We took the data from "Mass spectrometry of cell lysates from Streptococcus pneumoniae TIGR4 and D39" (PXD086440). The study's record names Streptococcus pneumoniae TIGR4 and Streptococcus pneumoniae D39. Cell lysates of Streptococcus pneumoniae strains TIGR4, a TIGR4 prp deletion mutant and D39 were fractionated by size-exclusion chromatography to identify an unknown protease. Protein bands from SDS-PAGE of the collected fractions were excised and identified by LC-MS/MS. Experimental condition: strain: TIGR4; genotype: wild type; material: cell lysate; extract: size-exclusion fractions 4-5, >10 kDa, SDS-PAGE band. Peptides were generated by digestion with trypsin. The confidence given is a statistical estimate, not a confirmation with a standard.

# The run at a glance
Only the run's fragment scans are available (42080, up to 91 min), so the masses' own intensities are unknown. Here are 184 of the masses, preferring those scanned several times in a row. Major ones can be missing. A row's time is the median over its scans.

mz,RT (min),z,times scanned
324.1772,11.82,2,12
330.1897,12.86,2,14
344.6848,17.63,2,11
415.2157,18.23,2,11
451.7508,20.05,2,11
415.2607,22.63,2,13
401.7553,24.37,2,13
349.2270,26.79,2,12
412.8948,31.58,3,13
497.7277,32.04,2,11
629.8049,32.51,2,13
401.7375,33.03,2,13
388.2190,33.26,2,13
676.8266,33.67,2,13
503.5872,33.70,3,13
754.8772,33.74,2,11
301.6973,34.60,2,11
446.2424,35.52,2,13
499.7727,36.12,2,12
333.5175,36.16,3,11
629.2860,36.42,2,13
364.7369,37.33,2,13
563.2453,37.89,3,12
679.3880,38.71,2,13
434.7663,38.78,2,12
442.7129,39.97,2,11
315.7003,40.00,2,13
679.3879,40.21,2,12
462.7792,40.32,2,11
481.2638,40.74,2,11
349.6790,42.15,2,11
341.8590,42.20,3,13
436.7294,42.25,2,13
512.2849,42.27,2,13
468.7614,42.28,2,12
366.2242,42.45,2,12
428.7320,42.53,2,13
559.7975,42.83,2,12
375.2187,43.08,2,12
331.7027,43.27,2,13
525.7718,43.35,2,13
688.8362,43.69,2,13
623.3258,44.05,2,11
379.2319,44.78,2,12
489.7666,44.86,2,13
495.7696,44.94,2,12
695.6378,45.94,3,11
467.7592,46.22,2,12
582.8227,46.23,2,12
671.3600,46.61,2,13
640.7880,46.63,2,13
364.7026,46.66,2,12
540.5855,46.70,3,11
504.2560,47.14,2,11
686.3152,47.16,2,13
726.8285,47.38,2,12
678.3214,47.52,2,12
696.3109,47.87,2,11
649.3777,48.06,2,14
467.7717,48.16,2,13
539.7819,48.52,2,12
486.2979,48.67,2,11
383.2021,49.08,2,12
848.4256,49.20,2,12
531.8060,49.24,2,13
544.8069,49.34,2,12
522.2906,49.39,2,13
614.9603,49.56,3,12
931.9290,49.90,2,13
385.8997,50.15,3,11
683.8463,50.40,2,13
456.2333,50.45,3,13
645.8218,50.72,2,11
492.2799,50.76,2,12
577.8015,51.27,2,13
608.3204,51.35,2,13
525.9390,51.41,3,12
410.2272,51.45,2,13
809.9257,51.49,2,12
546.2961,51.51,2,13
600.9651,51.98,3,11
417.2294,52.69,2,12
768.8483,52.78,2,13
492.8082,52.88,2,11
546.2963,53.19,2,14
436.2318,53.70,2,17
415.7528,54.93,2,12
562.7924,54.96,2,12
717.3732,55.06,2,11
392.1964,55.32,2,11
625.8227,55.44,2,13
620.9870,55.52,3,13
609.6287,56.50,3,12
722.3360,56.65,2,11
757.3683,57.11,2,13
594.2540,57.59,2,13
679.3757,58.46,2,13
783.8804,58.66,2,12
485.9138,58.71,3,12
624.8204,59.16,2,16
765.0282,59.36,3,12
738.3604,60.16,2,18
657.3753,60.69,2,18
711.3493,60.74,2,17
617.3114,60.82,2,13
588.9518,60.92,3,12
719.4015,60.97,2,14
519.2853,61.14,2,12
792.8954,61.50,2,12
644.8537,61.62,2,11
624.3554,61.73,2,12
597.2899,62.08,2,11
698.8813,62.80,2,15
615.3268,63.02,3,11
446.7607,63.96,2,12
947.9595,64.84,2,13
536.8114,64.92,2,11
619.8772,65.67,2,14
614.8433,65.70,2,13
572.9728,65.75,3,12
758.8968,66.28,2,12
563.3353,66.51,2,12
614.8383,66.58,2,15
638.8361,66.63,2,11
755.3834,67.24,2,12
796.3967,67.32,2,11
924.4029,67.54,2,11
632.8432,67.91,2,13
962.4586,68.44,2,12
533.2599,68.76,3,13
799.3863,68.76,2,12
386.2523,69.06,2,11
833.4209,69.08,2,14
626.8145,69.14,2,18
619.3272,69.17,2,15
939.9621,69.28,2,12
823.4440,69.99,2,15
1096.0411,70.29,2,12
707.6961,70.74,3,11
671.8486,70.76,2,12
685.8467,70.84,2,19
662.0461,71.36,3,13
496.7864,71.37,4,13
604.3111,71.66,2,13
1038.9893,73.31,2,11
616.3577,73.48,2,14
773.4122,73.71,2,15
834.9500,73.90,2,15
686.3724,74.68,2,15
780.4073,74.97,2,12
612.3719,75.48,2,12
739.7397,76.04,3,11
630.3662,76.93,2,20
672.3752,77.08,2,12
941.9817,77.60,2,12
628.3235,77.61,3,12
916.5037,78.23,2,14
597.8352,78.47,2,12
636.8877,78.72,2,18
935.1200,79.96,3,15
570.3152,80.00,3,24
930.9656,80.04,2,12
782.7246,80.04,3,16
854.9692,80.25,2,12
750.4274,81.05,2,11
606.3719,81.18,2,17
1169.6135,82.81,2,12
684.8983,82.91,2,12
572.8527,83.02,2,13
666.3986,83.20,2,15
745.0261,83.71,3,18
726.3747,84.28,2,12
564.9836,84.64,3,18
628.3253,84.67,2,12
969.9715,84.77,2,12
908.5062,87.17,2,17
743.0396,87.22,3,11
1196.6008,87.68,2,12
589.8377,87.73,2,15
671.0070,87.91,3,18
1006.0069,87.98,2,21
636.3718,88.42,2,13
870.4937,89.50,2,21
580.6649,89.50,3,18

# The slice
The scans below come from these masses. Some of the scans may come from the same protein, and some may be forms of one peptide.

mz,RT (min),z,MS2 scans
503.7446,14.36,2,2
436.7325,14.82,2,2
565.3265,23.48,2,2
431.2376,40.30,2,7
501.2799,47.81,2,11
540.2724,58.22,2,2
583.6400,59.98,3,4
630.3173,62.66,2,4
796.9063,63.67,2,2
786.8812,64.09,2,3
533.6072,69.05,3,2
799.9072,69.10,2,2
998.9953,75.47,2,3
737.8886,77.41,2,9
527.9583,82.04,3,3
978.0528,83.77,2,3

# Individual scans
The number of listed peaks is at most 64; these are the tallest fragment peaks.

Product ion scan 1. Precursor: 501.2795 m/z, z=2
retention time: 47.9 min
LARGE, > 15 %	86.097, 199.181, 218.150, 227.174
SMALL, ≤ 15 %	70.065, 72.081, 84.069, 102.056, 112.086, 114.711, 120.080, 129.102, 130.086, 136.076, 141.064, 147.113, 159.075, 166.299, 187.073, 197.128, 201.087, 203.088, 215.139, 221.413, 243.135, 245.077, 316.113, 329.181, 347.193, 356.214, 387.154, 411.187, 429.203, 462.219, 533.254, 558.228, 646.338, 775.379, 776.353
Proposed sequence: LLELADEAK
Conf.: 0.99
Identified fragments: immonium L/I = 86.097, immonium E = 102.056, y1-H2O = 129.102, y1-NH3 = 130.086, y1 = 147.113, internal-AD-CO = 159.075, internal-AD = 187.073, a2 = 199.181, internal-EA = 201.087, internal-LE-CO = 215.139, y2 = 218.150, b2 = 227.174, internal-LE = 243.135, internal-DE = 245.077, internal-ADE = 316.113, y3-H2O = 329.181, y3 = 347.193, b3 = 356.214, y4 = 462.219, y5 = 533.254, y6 = 646.338, y7 = 775.379

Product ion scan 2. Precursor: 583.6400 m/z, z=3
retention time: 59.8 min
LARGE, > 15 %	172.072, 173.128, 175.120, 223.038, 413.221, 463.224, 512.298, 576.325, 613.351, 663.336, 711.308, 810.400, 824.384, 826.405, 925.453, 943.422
Proposed sequence: RQQVEQGIFSISSNR
Conf.: 0.99
Identified fragments: y1 = 175.120, b3 = 413.221, y4 = 463.224, b4 = 512.298, y6 = 663.336, y7 = 810.400, b7 = 826.405

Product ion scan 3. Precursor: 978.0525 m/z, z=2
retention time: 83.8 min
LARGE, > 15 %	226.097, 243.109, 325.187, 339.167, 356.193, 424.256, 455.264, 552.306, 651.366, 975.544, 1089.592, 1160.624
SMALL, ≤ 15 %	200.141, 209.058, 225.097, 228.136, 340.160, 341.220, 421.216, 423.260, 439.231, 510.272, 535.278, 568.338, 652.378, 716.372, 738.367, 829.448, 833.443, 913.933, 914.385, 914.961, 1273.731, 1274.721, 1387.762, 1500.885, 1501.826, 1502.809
Proposed sequence: NQLVLNLANPQVVEYLK
Conf.: 0.99
Identified fragments: internal-LN-CO = 200.141, b2-H2O = 225.097, internal-LN = 228.136, b2 = 243.109, internal-PQV = 325.187, b3-NH3 = 339.167, internal-NPQ = 340.160, internal-QLV = 341.220, b3 = 356.193, y3 = 423.260, internal-PQVV = 424.256, internal-NPQV = 439.231, b4 = 455.264, y4-NH3 = 535.278, y4 = 552.306, b5 = 568.338, y5 = 651.366, y8 = 975.544, y9 = 1089.592, y10 = 1160.624, y11 = 1273.731, y12 = 1387.762

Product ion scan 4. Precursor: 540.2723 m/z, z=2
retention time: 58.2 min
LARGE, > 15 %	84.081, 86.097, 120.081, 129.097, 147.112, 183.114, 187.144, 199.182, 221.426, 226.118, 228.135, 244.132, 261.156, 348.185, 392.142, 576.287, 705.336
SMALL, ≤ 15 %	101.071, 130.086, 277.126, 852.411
Proposed sequence: AGVFEDLSNK
Conf.: 0.99
Identified fragments: immonium K-NH3 = 84.081, immonium L/I = 86.097, a2 = 101.071, immonium F = 120.081, y1-NH3 = 130.086, y1 = 147.112, b3 = 228.135, y2-NH3 = 244.132, y2 = 261.156, y3 = 348.185, internal-FED = 392.142, y6 = 705.336, y7 = 852.411

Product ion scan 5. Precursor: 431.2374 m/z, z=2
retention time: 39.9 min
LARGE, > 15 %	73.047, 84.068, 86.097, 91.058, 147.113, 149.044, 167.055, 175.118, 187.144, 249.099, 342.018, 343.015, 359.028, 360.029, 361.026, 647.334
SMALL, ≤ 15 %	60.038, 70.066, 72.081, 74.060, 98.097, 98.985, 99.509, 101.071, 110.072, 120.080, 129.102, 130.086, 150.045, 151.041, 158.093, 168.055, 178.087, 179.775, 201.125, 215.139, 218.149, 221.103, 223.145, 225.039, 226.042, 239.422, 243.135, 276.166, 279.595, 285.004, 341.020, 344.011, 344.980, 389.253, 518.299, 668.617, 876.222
Proposed sequence: TLEEITR
Conf.: 0.98
Identified fragments: a1 = 74.060, immonium L/I = 86.097, y1-NH3 = 158.093, y1 = 175.118, a2 = 187.144, b2 = 215.139, y2 = 276.166, y3 = 389.253, y4 = 518.299, y5 = 647.334

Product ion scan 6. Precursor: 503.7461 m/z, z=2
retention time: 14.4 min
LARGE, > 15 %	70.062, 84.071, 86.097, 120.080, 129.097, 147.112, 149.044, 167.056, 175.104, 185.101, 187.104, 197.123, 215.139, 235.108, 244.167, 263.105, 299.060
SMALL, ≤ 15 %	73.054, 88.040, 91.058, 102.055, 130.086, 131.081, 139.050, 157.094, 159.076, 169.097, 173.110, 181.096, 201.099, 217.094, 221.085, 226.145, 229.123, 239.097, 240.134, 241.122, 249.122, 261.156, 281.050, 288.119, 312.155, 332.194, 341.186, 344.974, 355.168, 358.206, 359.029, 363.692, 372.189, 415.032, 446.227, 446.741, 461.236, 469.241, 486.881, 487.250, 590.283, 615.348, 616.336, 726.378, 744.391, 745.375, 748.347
Proposed sequence: DFEKENPK
Conf.: 0.99
Identified fragments: a1 = 88.040, immonium E = 102.055, immonium F = 120.080, y1-NH3 = 130.086, y1 = 147.112, a2 = 235.108, y2 = 244.167, b2 = 263.105, y3-NH3 = 341.186, y3 = 358.206, y6-H2O^2 = 363.692, internal-KEN = 372.189, y7^2 = 446.227, y4-H2O = 469.241, y4 = 487.250, y5 = 615.348, y6-H2O = 726.378, y6 = 744.391

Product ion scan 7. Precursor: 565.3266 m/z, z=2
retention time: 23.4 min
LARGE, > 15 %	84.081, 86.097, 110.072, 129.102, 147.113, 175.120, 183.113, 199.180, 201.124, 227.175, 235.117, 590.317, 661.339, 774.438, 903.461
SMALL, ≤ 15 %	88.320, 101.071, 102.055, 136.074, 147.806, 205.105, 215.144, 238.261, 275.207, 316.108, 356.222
Relative to scan 1, this peptide measures about 128.09 Da heavier. The peaks in common include scan 1's b2, b3 and y1. Shifted by that mass: that scan's y4 to 590.317 (y5 here), y5 to 661.339 (y6 here), y6 to 774.438 (y7 here), y7 to 903.461 (y8 here).
Proposed sequence: LLELADEAKK
Conf.: 0.99
Identified fragments: immonium K-NH3 = 84.081, immonium L/I = 86.097, immonium E = 102.055, y1-H2O = 129.102, y1 = 147.113, a2 = 199.180, b2 = 227.175, y2 = 275.207, b3 = 356.222, y5 = 590.317, y6 = 661.339, y7 = 774.438, y8 = 903.461

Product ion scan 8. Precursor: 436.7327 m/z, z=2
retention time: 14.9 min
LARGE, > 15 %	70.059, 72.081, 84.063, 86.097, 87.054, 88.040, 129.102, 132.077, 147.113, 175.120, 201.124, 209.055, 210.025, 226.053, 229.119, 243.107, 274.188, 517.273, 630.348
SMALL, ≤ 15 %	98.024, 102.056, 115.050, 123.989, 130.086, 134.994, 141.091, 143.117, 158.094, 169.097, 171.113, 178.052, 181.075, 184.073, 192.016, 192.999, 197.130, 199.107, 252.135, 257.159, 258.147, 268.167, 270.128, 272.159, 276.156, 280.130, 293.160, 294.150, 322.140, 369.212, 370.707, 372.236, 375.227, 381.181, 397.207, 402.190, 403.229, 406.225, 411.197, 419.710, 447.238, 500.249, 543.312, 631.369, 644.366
Proposed sequence: NQLNEVR
Conf.: 0.99
Identified fragments: immonium V = 72.081, immonium L/I = 86.097, a1 = 87.054, immonium E = 102.056, y1-NH3 = 158.094, y1 = 175.120, b2 = 243.107, y2-NH3 = 257.159, y2 = 274.188, y6-H2O^2 = 370.707, y3 = 403.229, y4-NH3 = 500.249, y4 = 517.273, y5 = 630.348

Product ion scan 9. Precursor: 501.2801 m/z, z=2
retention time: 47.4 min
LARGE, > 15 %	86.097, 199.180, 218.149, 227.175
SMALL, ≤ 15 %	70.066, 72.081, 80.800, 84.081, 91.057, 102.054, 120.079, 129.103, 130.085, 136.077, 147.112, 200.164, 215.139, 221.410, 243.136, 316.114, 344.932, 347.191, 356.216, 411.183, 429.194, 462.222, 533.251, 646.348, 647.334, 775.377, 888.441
Same precursor as scan 1 and at about the same time. The peaks in common include scan 1's b2, b3, y1, y2, y3, y4, y5 and y7.
Proposed sequence: LLELADEAK
Conf.: 0.99
Identified fragments: immonium K-NH3 = 84.081, immonium L/I = 86.097, immonium E = 102.054, y1-H2O = 129.103, y1-NH3 = 130.085, y1 = 147.112, a2 = 199.180, y2 = 218.149, b2 = 227.175, internal-ADE = 316.114, y3 = 347.191, b3 = 356.216, internal-ELAD = 429.194, y4 = 462.222, y5 = 533.251, y7 = 775.377

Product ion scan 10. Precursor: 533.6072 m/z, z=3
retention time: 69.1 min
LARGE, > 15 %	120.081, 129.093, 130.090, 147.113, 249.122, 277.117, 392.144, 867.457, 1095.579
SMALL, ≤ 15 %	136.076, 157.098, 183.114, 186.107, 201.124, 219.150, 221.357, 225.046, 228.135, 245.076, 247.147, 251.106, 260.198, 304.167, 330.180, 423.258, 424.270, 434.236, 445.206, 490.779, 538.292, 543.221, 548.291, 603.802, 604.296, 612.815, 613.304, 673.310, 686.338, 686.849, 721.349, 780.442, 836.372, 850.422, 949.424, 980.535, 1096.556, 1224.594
Relative to scan 4, the neutral mass is about 519.27 Da heavier. Recurring here: scan 4's b3 and y1. Shifted by that mass: scan 4's y3 to 867.457 (y7 here), y6 to 1224.594 (y10 here).
Proposed sequence: AGVFEDLSNKDYLK
Conf.: 0.99
Identified fragments: immonium F = 120.081, immonium Y = 136.076, y1 = 147.113, internal-GV = 157.098, internal-LS-H2O = 183.114, internal-LS = 201.124, internal-VF-CO = 219.150, b3 = 228.135, internal-ED = 245.076, internal-VF = 247.147, internal-FE-CO = 249.122, y2 = 260.198, internal-FE = 277.117, internal-GVF = 304.167, internal-SNK = 330.180, internal-FED = 392.144, y3 = 423.258, y7^2 = 434.236, internal-SNKD = 445.206, y8^2 = 490.779, y4 = 538.292, y9^2 = 548.291, y10-H2O^2 = 603.802, y10-NH3^2 = 604.296, y10^2 = 612.815, y11^2 = 686.338, y7-NH3 = 850.422, y7 = 867.457, y8 = 980.535, y9 = 1095.579, y10 = 1224.594

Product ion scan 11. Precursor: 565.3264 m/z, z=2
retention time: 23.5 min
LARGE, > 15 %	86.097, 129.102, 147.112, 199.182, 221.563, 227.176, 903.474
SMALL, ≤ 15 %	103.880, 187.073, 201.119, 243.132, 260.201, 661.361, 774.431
Same precursor as scan 7 and at about the same time. The peaks in common include scan 7's b2, y1, y7 and y8.
Proposed sequence: LLELADEAKK
Conf.: 0.90
Identified fragments: immonium L/I = 86.097, y1-H2O = 129.102, y1 = 147.112, a2 = 199.182, b2 = 227.176, internal-LE = 243.132, y7 = 774.431, y8 = 903.474

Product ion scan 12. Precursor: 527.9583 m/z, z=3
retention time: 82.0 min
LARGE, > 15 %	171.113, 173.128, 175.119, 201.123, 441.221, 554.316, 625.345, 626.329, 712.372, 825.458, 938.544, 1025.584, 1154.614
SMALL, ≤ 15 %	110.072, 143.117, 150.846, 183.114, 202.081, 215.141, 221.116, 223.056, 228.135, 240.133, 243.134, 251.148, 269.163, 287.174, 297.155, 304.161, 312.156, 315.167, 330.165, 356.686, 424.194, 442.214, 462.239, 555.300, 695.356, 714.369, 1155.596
Proposed sequence: LGGSLESLISAIHER
Conf.: 0.99
Identified fragments: immonium H = 110.072, a2 = 143.117, b2 = 171.113, internal-SL-CO = 173.128, y1 = 175.119, internal-SL-H2O = 183.114, internal-SL = 201.123, internal-GGS = 202.081, internal-LE-CO = 215.141, y3^2 = 221.116, b3 = 228.135, internal-LE = 243.134, internal-IH = 251.148, a4 = 287.174, b4-H2O = 297.155, y2 = 304.161, internal-SLE-H2O = 312.156, b4 = 315.167, internal-SLE = 330.165, y6^2 = 356.686, y3-NH3 = 424.194, y3 = 441.221, y5 = 625.345, y6-NH3 = 695.356, y6 = 712.372, y7 = 825.458, y8 = 938.544, y9 = 1025.584, y10 = 1154.614

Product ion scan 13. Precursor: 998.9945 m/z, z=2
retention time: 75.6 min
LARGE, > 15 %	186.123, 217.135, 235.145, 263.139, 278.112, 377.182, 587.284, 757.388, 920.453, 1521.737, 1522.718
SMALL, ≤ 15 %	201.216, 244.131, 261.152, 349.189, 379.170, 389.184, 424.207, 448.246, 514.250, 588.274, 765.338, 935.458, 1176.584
Proposed sequence: VYNVPFTANAYGIYYNK
Conf.: 0.99
Identified fragments: a2 = 235.145, y2-NH3 = 244.131, b2 = 263.139, internal-YN = 278.112, a3 = 349.189, b3 = 377.182, y4 = 587.284, y6 = 757.388, y7 = 920.453, y13 = 1521.737

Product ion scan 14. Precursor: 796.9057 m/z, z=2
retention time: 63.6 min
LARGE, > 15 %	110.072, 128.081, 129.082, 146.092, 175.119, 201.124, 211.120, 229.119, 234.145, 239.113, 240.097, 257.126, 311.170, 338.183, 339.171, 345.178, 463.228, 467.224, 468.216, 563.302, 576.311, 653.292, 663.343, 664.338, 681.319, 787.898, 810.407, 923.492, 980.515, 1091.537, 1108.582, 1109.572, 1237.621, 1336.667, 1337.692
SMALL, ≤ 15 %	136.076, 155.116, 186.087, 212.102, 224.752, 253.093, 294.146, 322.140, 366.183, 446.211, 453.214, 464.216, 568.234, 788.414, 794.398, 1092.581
Against scan 2, the neutral mass is about 156.10 Da lighter. Recurring here: that scan's y1, y4, y6 and y7. Moved by the same mass: scan 2's b3 to 257.126 (b2 here).
Proposed sequence: QQVEQGIFSISSNR
Conf.: 0.99
Identified fragments: y1 = 175.119, internal-QG = 186.087, internal-SI = 201.124, internal-VE = 229.119, b2-H2O = 239.113, b2-NH3 = 240.097, b2 = 257.126, b3-H2O = 338.183, b3-NH3 = 339.171, y4 = 463.228, b4-H2O = 467.224, b4-NH3 = 468.216, y5 = 576.311, b6-NH3 = 653.292, y6 = 663.343, precursor-H2O^2 = 787.898, y7 = 810.407, y8 = 923.492, y9 = 980.515, y10-NH3 = 1091.537, y10 = 1108.582, y11 = 1237.621, y12 = 1336.667

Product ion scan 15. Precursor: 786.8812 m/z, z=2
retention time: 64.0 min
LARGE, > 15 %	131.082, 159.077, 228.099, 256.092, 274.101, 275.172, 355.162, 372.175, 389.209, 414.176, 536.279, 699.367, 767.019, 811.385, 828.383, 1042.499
Proposed sequence: SADGTVTIEYFNQK
Conf.: 0.90
Identified fragments: a2 = 131.082, b2 = 159.077, b3-H2O = 256.092, b3 = 274.101, y2 = 275.172, y3 = 389.209, y4 = 536.279, y6 = 828.383, y8 = 1042.499

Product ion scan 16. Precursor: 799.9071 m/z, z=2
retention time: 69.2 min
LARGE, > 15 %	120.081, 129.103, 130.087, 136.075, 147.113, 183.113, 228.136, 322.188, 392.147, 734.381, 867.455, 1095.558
The same neutral mass as scan 10, in a different charge state and at about the same time. Recurring here: scan 10's b3, y1, y7 and y9.
Proposed sequence: AGVFEDLSNKDYLK
Conf.: 0.90
Identified fragments: immonium F = 120.081, y1-H2O = 129.103, y1-NH3 = 130.087, immonium Y = 136.075, y1 = 147.113, b3 = 228.136, internal-FED = 392.147, y7 = 867.455, y9 = 1095.558

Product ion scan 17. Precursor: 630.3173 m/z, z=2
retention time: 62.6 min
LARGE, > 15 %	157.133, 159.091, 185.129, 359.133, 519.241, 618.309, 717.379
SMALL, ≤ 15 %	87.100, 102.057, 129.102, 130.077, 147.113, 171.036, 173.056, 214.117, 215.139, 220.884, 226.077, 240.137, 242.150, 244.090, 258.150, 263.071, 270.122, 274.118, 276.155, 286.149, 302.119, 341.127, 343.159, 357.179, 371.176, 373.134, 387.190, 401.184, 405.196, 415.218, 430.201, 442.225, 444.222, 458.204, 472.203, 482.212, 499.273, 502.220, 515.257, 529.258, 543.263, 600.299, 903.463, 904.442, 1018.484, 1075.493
Proposed sequence: ALGDWVVNEEK
Conf.: 0.99
Identified fragments: y1-H2O = 129.102, y1 = 147.113, a2 = 157.133, immonium W = 159.091, internal-GD = 173.056, b2 = 185.129, internal-VN = 214.117, b3 = 242.150, y2 = 276.155, internal-VNE = 343.159, b4 = 357.179, internal-GDW = 359.133, internal-NEE = 373.134, y3-H2O = 387.190, internal-DWV = 401.184, y3 = 405.196, internal-GDWV = 458.204, internal-VNEE = 472.203, y4-NH3 = 502.220, y4 = 519.241, b5 = 543.263, y5-H2O = 600.299, y5 = 618.309, y6 = 717.379, y7 = 903.463, y8 = 1018.484

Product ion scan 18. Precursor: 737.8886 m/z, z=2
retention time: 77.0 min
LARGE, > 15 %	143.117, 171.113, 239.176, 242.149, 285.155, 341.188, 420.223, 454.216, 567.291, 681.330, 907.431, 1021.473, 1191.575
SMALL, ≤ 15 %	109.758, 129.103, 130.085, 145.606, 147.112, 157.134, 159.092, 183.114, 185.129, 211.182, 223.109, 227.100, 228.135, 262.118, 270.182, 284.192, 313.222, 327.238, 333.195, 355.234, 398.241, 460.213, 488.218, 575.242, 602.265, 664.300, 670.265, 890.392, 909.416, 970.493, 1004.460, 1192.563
Proposed sequence: VAIGINPENFSWK
Conf.: 0.99
Identified fragments: y1-H2O = 129.103, y1-NH3 = 130.085, a2 = 143.117, y1 = 147.112, internal-AI-CO = 157.134, immonium W = 159.092, b2 = 171.113, internal-AI = 185.129, internal-PE = 227.100, internal-IN = 228.135, internal-AIG = 242.149, internal-NF = 262.118, b3 = 284.192, internal-GIN = 285.155, y2 = 333.195, internal-AIGI = 355.234, internal-IGIN = 398.241, y3 = 420.223, y7^2 = 454.216, y4 = 567.291, internal-PENFS = 575.242, y5-NH3 = 664.300, y5 = 681.330, y7-NH3 = 890.392, y7 = 907.431, y8 = 1021.473, y10 = 1191.575

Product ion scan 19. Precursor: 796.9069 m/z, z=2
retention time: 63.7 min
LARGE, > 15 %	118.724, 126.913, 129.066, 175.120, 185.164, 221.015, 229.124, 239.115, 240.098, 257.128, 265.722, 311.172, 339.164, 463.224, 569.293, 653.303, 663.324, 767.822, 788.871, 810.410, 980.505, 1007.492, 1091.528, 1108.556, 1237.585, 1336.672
Same precursor as scan 14 and at about the same time. Recurring here: scan 14's b2, y1, y4, y7, y9 and y12.
Proposed sequence: QQVEQGIFSISSNR
Conf.: 0.90
Identified fragments: y1 = 175.120, b2-H2O = 239.115, b2-NH3 = 240.098, b2 = 257.128, b3-NH3 = 339.164, y4 = 463.224, y7 = 810.410, y9 = 980.505, y10-NH3 = 1091.528, y10 = 1108.556, y12 = 1336.672

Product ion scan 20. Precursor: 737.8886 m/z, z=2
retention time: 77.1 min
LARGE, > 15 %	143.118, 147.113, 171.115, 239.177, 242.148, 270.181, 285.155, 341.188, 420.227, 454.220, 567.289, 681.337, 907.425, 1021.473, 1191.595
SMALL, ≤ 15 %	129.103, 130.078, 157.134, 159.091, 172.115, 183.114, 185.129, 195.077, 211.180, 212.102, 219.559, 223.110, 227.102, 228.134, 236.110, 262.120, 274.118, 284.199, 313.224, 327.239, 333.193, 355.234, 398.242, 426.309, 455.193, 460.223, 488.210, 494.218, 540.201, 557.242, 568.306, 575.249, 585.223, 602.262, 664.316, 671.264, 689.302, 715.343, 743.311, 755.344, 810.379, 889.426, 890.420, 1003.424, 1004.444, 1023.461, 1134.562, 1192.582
Same precursor as scan 18 and at about the same time. The peaks in common include scan 18's y2, y3, y4, y5, y7, y7^2, y8 and y10.
Proposed sequence: VAIGINPENFSWK
Conf.: 0.99
Identified fragments: y1-H2O = 129.103, a2 = 143.118, y1 = 147.113, internal-AI-CO = 157.134, immonium W = 159.091, b2 = 171.115, internal-AI = 185.129, internal-NP = 212.102, internal-PE = 227.102, internal-IN = 228.134, internal-NF = 262.120, internal-SW = 274.118, b3 = 284.199, internal-GIN = 285.155, y2 = 333.193, internal-AIGI = 355.234, internal-IGIN = 398.242, y3 = 420.227, y7^2 = 454.220, internal-NPEN = 455.193, y4 = 567.289, internal-PENFS = 575.249, y5-NH3 = 664.316, y5 = 681.337, y6 = 810.379, y7-H2O = 889.426, y7 = 907.425, y8-NH3 = 1004.444, y8 = 1021.473, y9 = 1134.562, y10 = 1191.595

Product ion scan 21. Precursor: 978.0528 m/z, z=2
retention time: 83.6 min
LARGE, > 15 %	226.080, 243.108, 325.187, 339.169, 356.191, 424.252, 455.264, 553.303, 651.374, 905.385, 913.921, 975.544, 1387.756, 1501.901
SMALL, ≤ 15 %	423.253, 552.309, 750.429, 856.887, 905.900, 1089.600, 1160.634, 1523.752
Same precursor as scan 3 and at about the same time. Recurring here: that scan's b4, y3, y4, y5, y8, y9, y10 and y12.
Proposed sequence: NQLVLNLANPQVVEYLK
Conf.: 0.99
Identified fragments: b2-NH3 = 226.080, b2 = 243.108, internal-PQV = 325.187, b3-NH3 = 339.169, b3 = 356.191, y3 = 423.253, internal-PQVV = 424.252, b4 = 455.264, y4 = 552.309, y5 = 651.374, y6 = 750.429, y8 = 975.544, y9 = 1089.600, y10 = 1160.634, y12 = 1387.756

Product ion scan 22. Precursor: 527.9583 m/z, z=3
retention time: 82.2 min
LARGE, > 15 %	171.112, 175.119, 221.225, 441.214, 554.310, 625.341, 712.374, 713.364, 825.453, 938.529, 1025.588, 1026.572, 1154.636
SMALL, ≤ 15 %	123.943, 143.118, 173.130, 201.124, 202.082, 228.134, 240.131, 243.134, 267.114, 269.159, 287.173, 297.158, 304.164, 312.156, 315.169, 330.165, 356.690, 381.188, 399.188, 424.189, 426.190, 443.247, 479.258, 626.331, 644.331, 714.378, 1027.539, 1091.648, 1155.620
Same precursor as scan 12 and at about the same time. The peaks in common include scan 12's y3, y5, y6, y6^2, y7, y8, y9 and y10.
Proposed sequence: LGGSLESLISAIHER
Conf.: 0.99
Identified fragments: a2 = 143.118, b2 = 171.112, internal-SL-CO = 173.130, y1 = 175.119, internal-SL = 201.124, internal-GGS = 202.082, b3 = 228.134, internal-LE = 243.134, a4 = 287.173, b4-H2O = 297.158, y2 = 304.164, internal-SLE-H2O = 312.156, b4 = 315.169, internal-SLE = 330.165, y6^2 = 356.690, y3-NH3 = 424.189, y3 = 441.214, internal-LESL = 443.247, y4 = 554.310, y5 = 625.341, b7 = 644.331, y6 = 712.374, y7 = 825.453, y8 = 938.529, y9 = 1025.588, y10 = 1154.636

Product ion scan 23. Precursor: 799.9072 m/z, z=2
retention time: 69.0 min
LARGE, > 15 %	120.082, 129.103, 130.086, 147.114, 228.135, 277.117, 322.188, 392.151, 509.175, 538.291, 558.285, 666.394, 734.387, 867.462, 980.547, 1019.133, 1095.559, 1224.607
Same neutral mass as scan 10, in a different charge state and at about the same time. Shared peaks include scan 10's b3, y1, y4, y7, y8 and y10.
Proposed sequence: AGVFEDLSNKDYLK
Conf.: 0.99
Identified fragments: immonium F = 120.082, y1-H2O = 129.103, y1-NH3 = 130.086, y1 = 147.114, b3 = 228.135, internal-FED = 392.151, y4 = 538.291, y7 = 867.462, y8 = 980.547, y10 = 1224.607

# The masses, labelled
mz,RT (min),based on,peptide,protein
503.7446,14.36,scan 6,DFEKENPK,agaN
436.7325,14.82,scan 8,NQLNEVR,agaN
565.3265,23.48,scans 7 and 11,LLELADEAKK,agaN
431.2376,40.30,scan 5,TLEEITR,agaN
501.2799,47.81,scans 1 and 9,LLELADEAK,agaN
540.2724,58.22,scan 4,AGVFEDLSNK,agaN
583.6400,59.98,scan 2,RQQVEQGIFSISSNR,agaN
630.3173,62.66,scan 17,ALGDWVVNEEK,agaN
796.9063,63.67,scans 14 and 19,QQVEQGIFSISSNR,agaN
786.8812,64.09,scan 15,SADGTVTIEYFNQK,agaN
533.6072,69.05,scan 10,AGVFEDLSNKDYLK,agaN
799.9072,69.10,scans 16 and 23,AGVFEDLSNKDYLK,agaN
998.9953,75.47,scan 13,VYNVPFTANAYGIYYNK,agaN
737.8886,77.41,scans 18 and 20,VAIGINPENFSWK,agaN
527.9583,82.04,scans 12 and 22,LGGSLESLISAIHER,agaN
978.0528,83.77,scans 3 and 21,NQLVLNLANPQVVEYLK,agaN

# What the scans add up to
- Scans 1, 2, 3, 4, 5, 6, 7, 8, 9, 10, 11, 12, 13, 14, 15, 16, 17, 18, 19, 20, 21, 22 and 23: 15 peptides of alpha-galactosidase (agaN, A0A0U0PRI9). These scans cover residues 201-215, 258-277, 342-351, 373-398, 438-454, 556-569, 575-589, 632-645 and 661-677 of its 946 residues.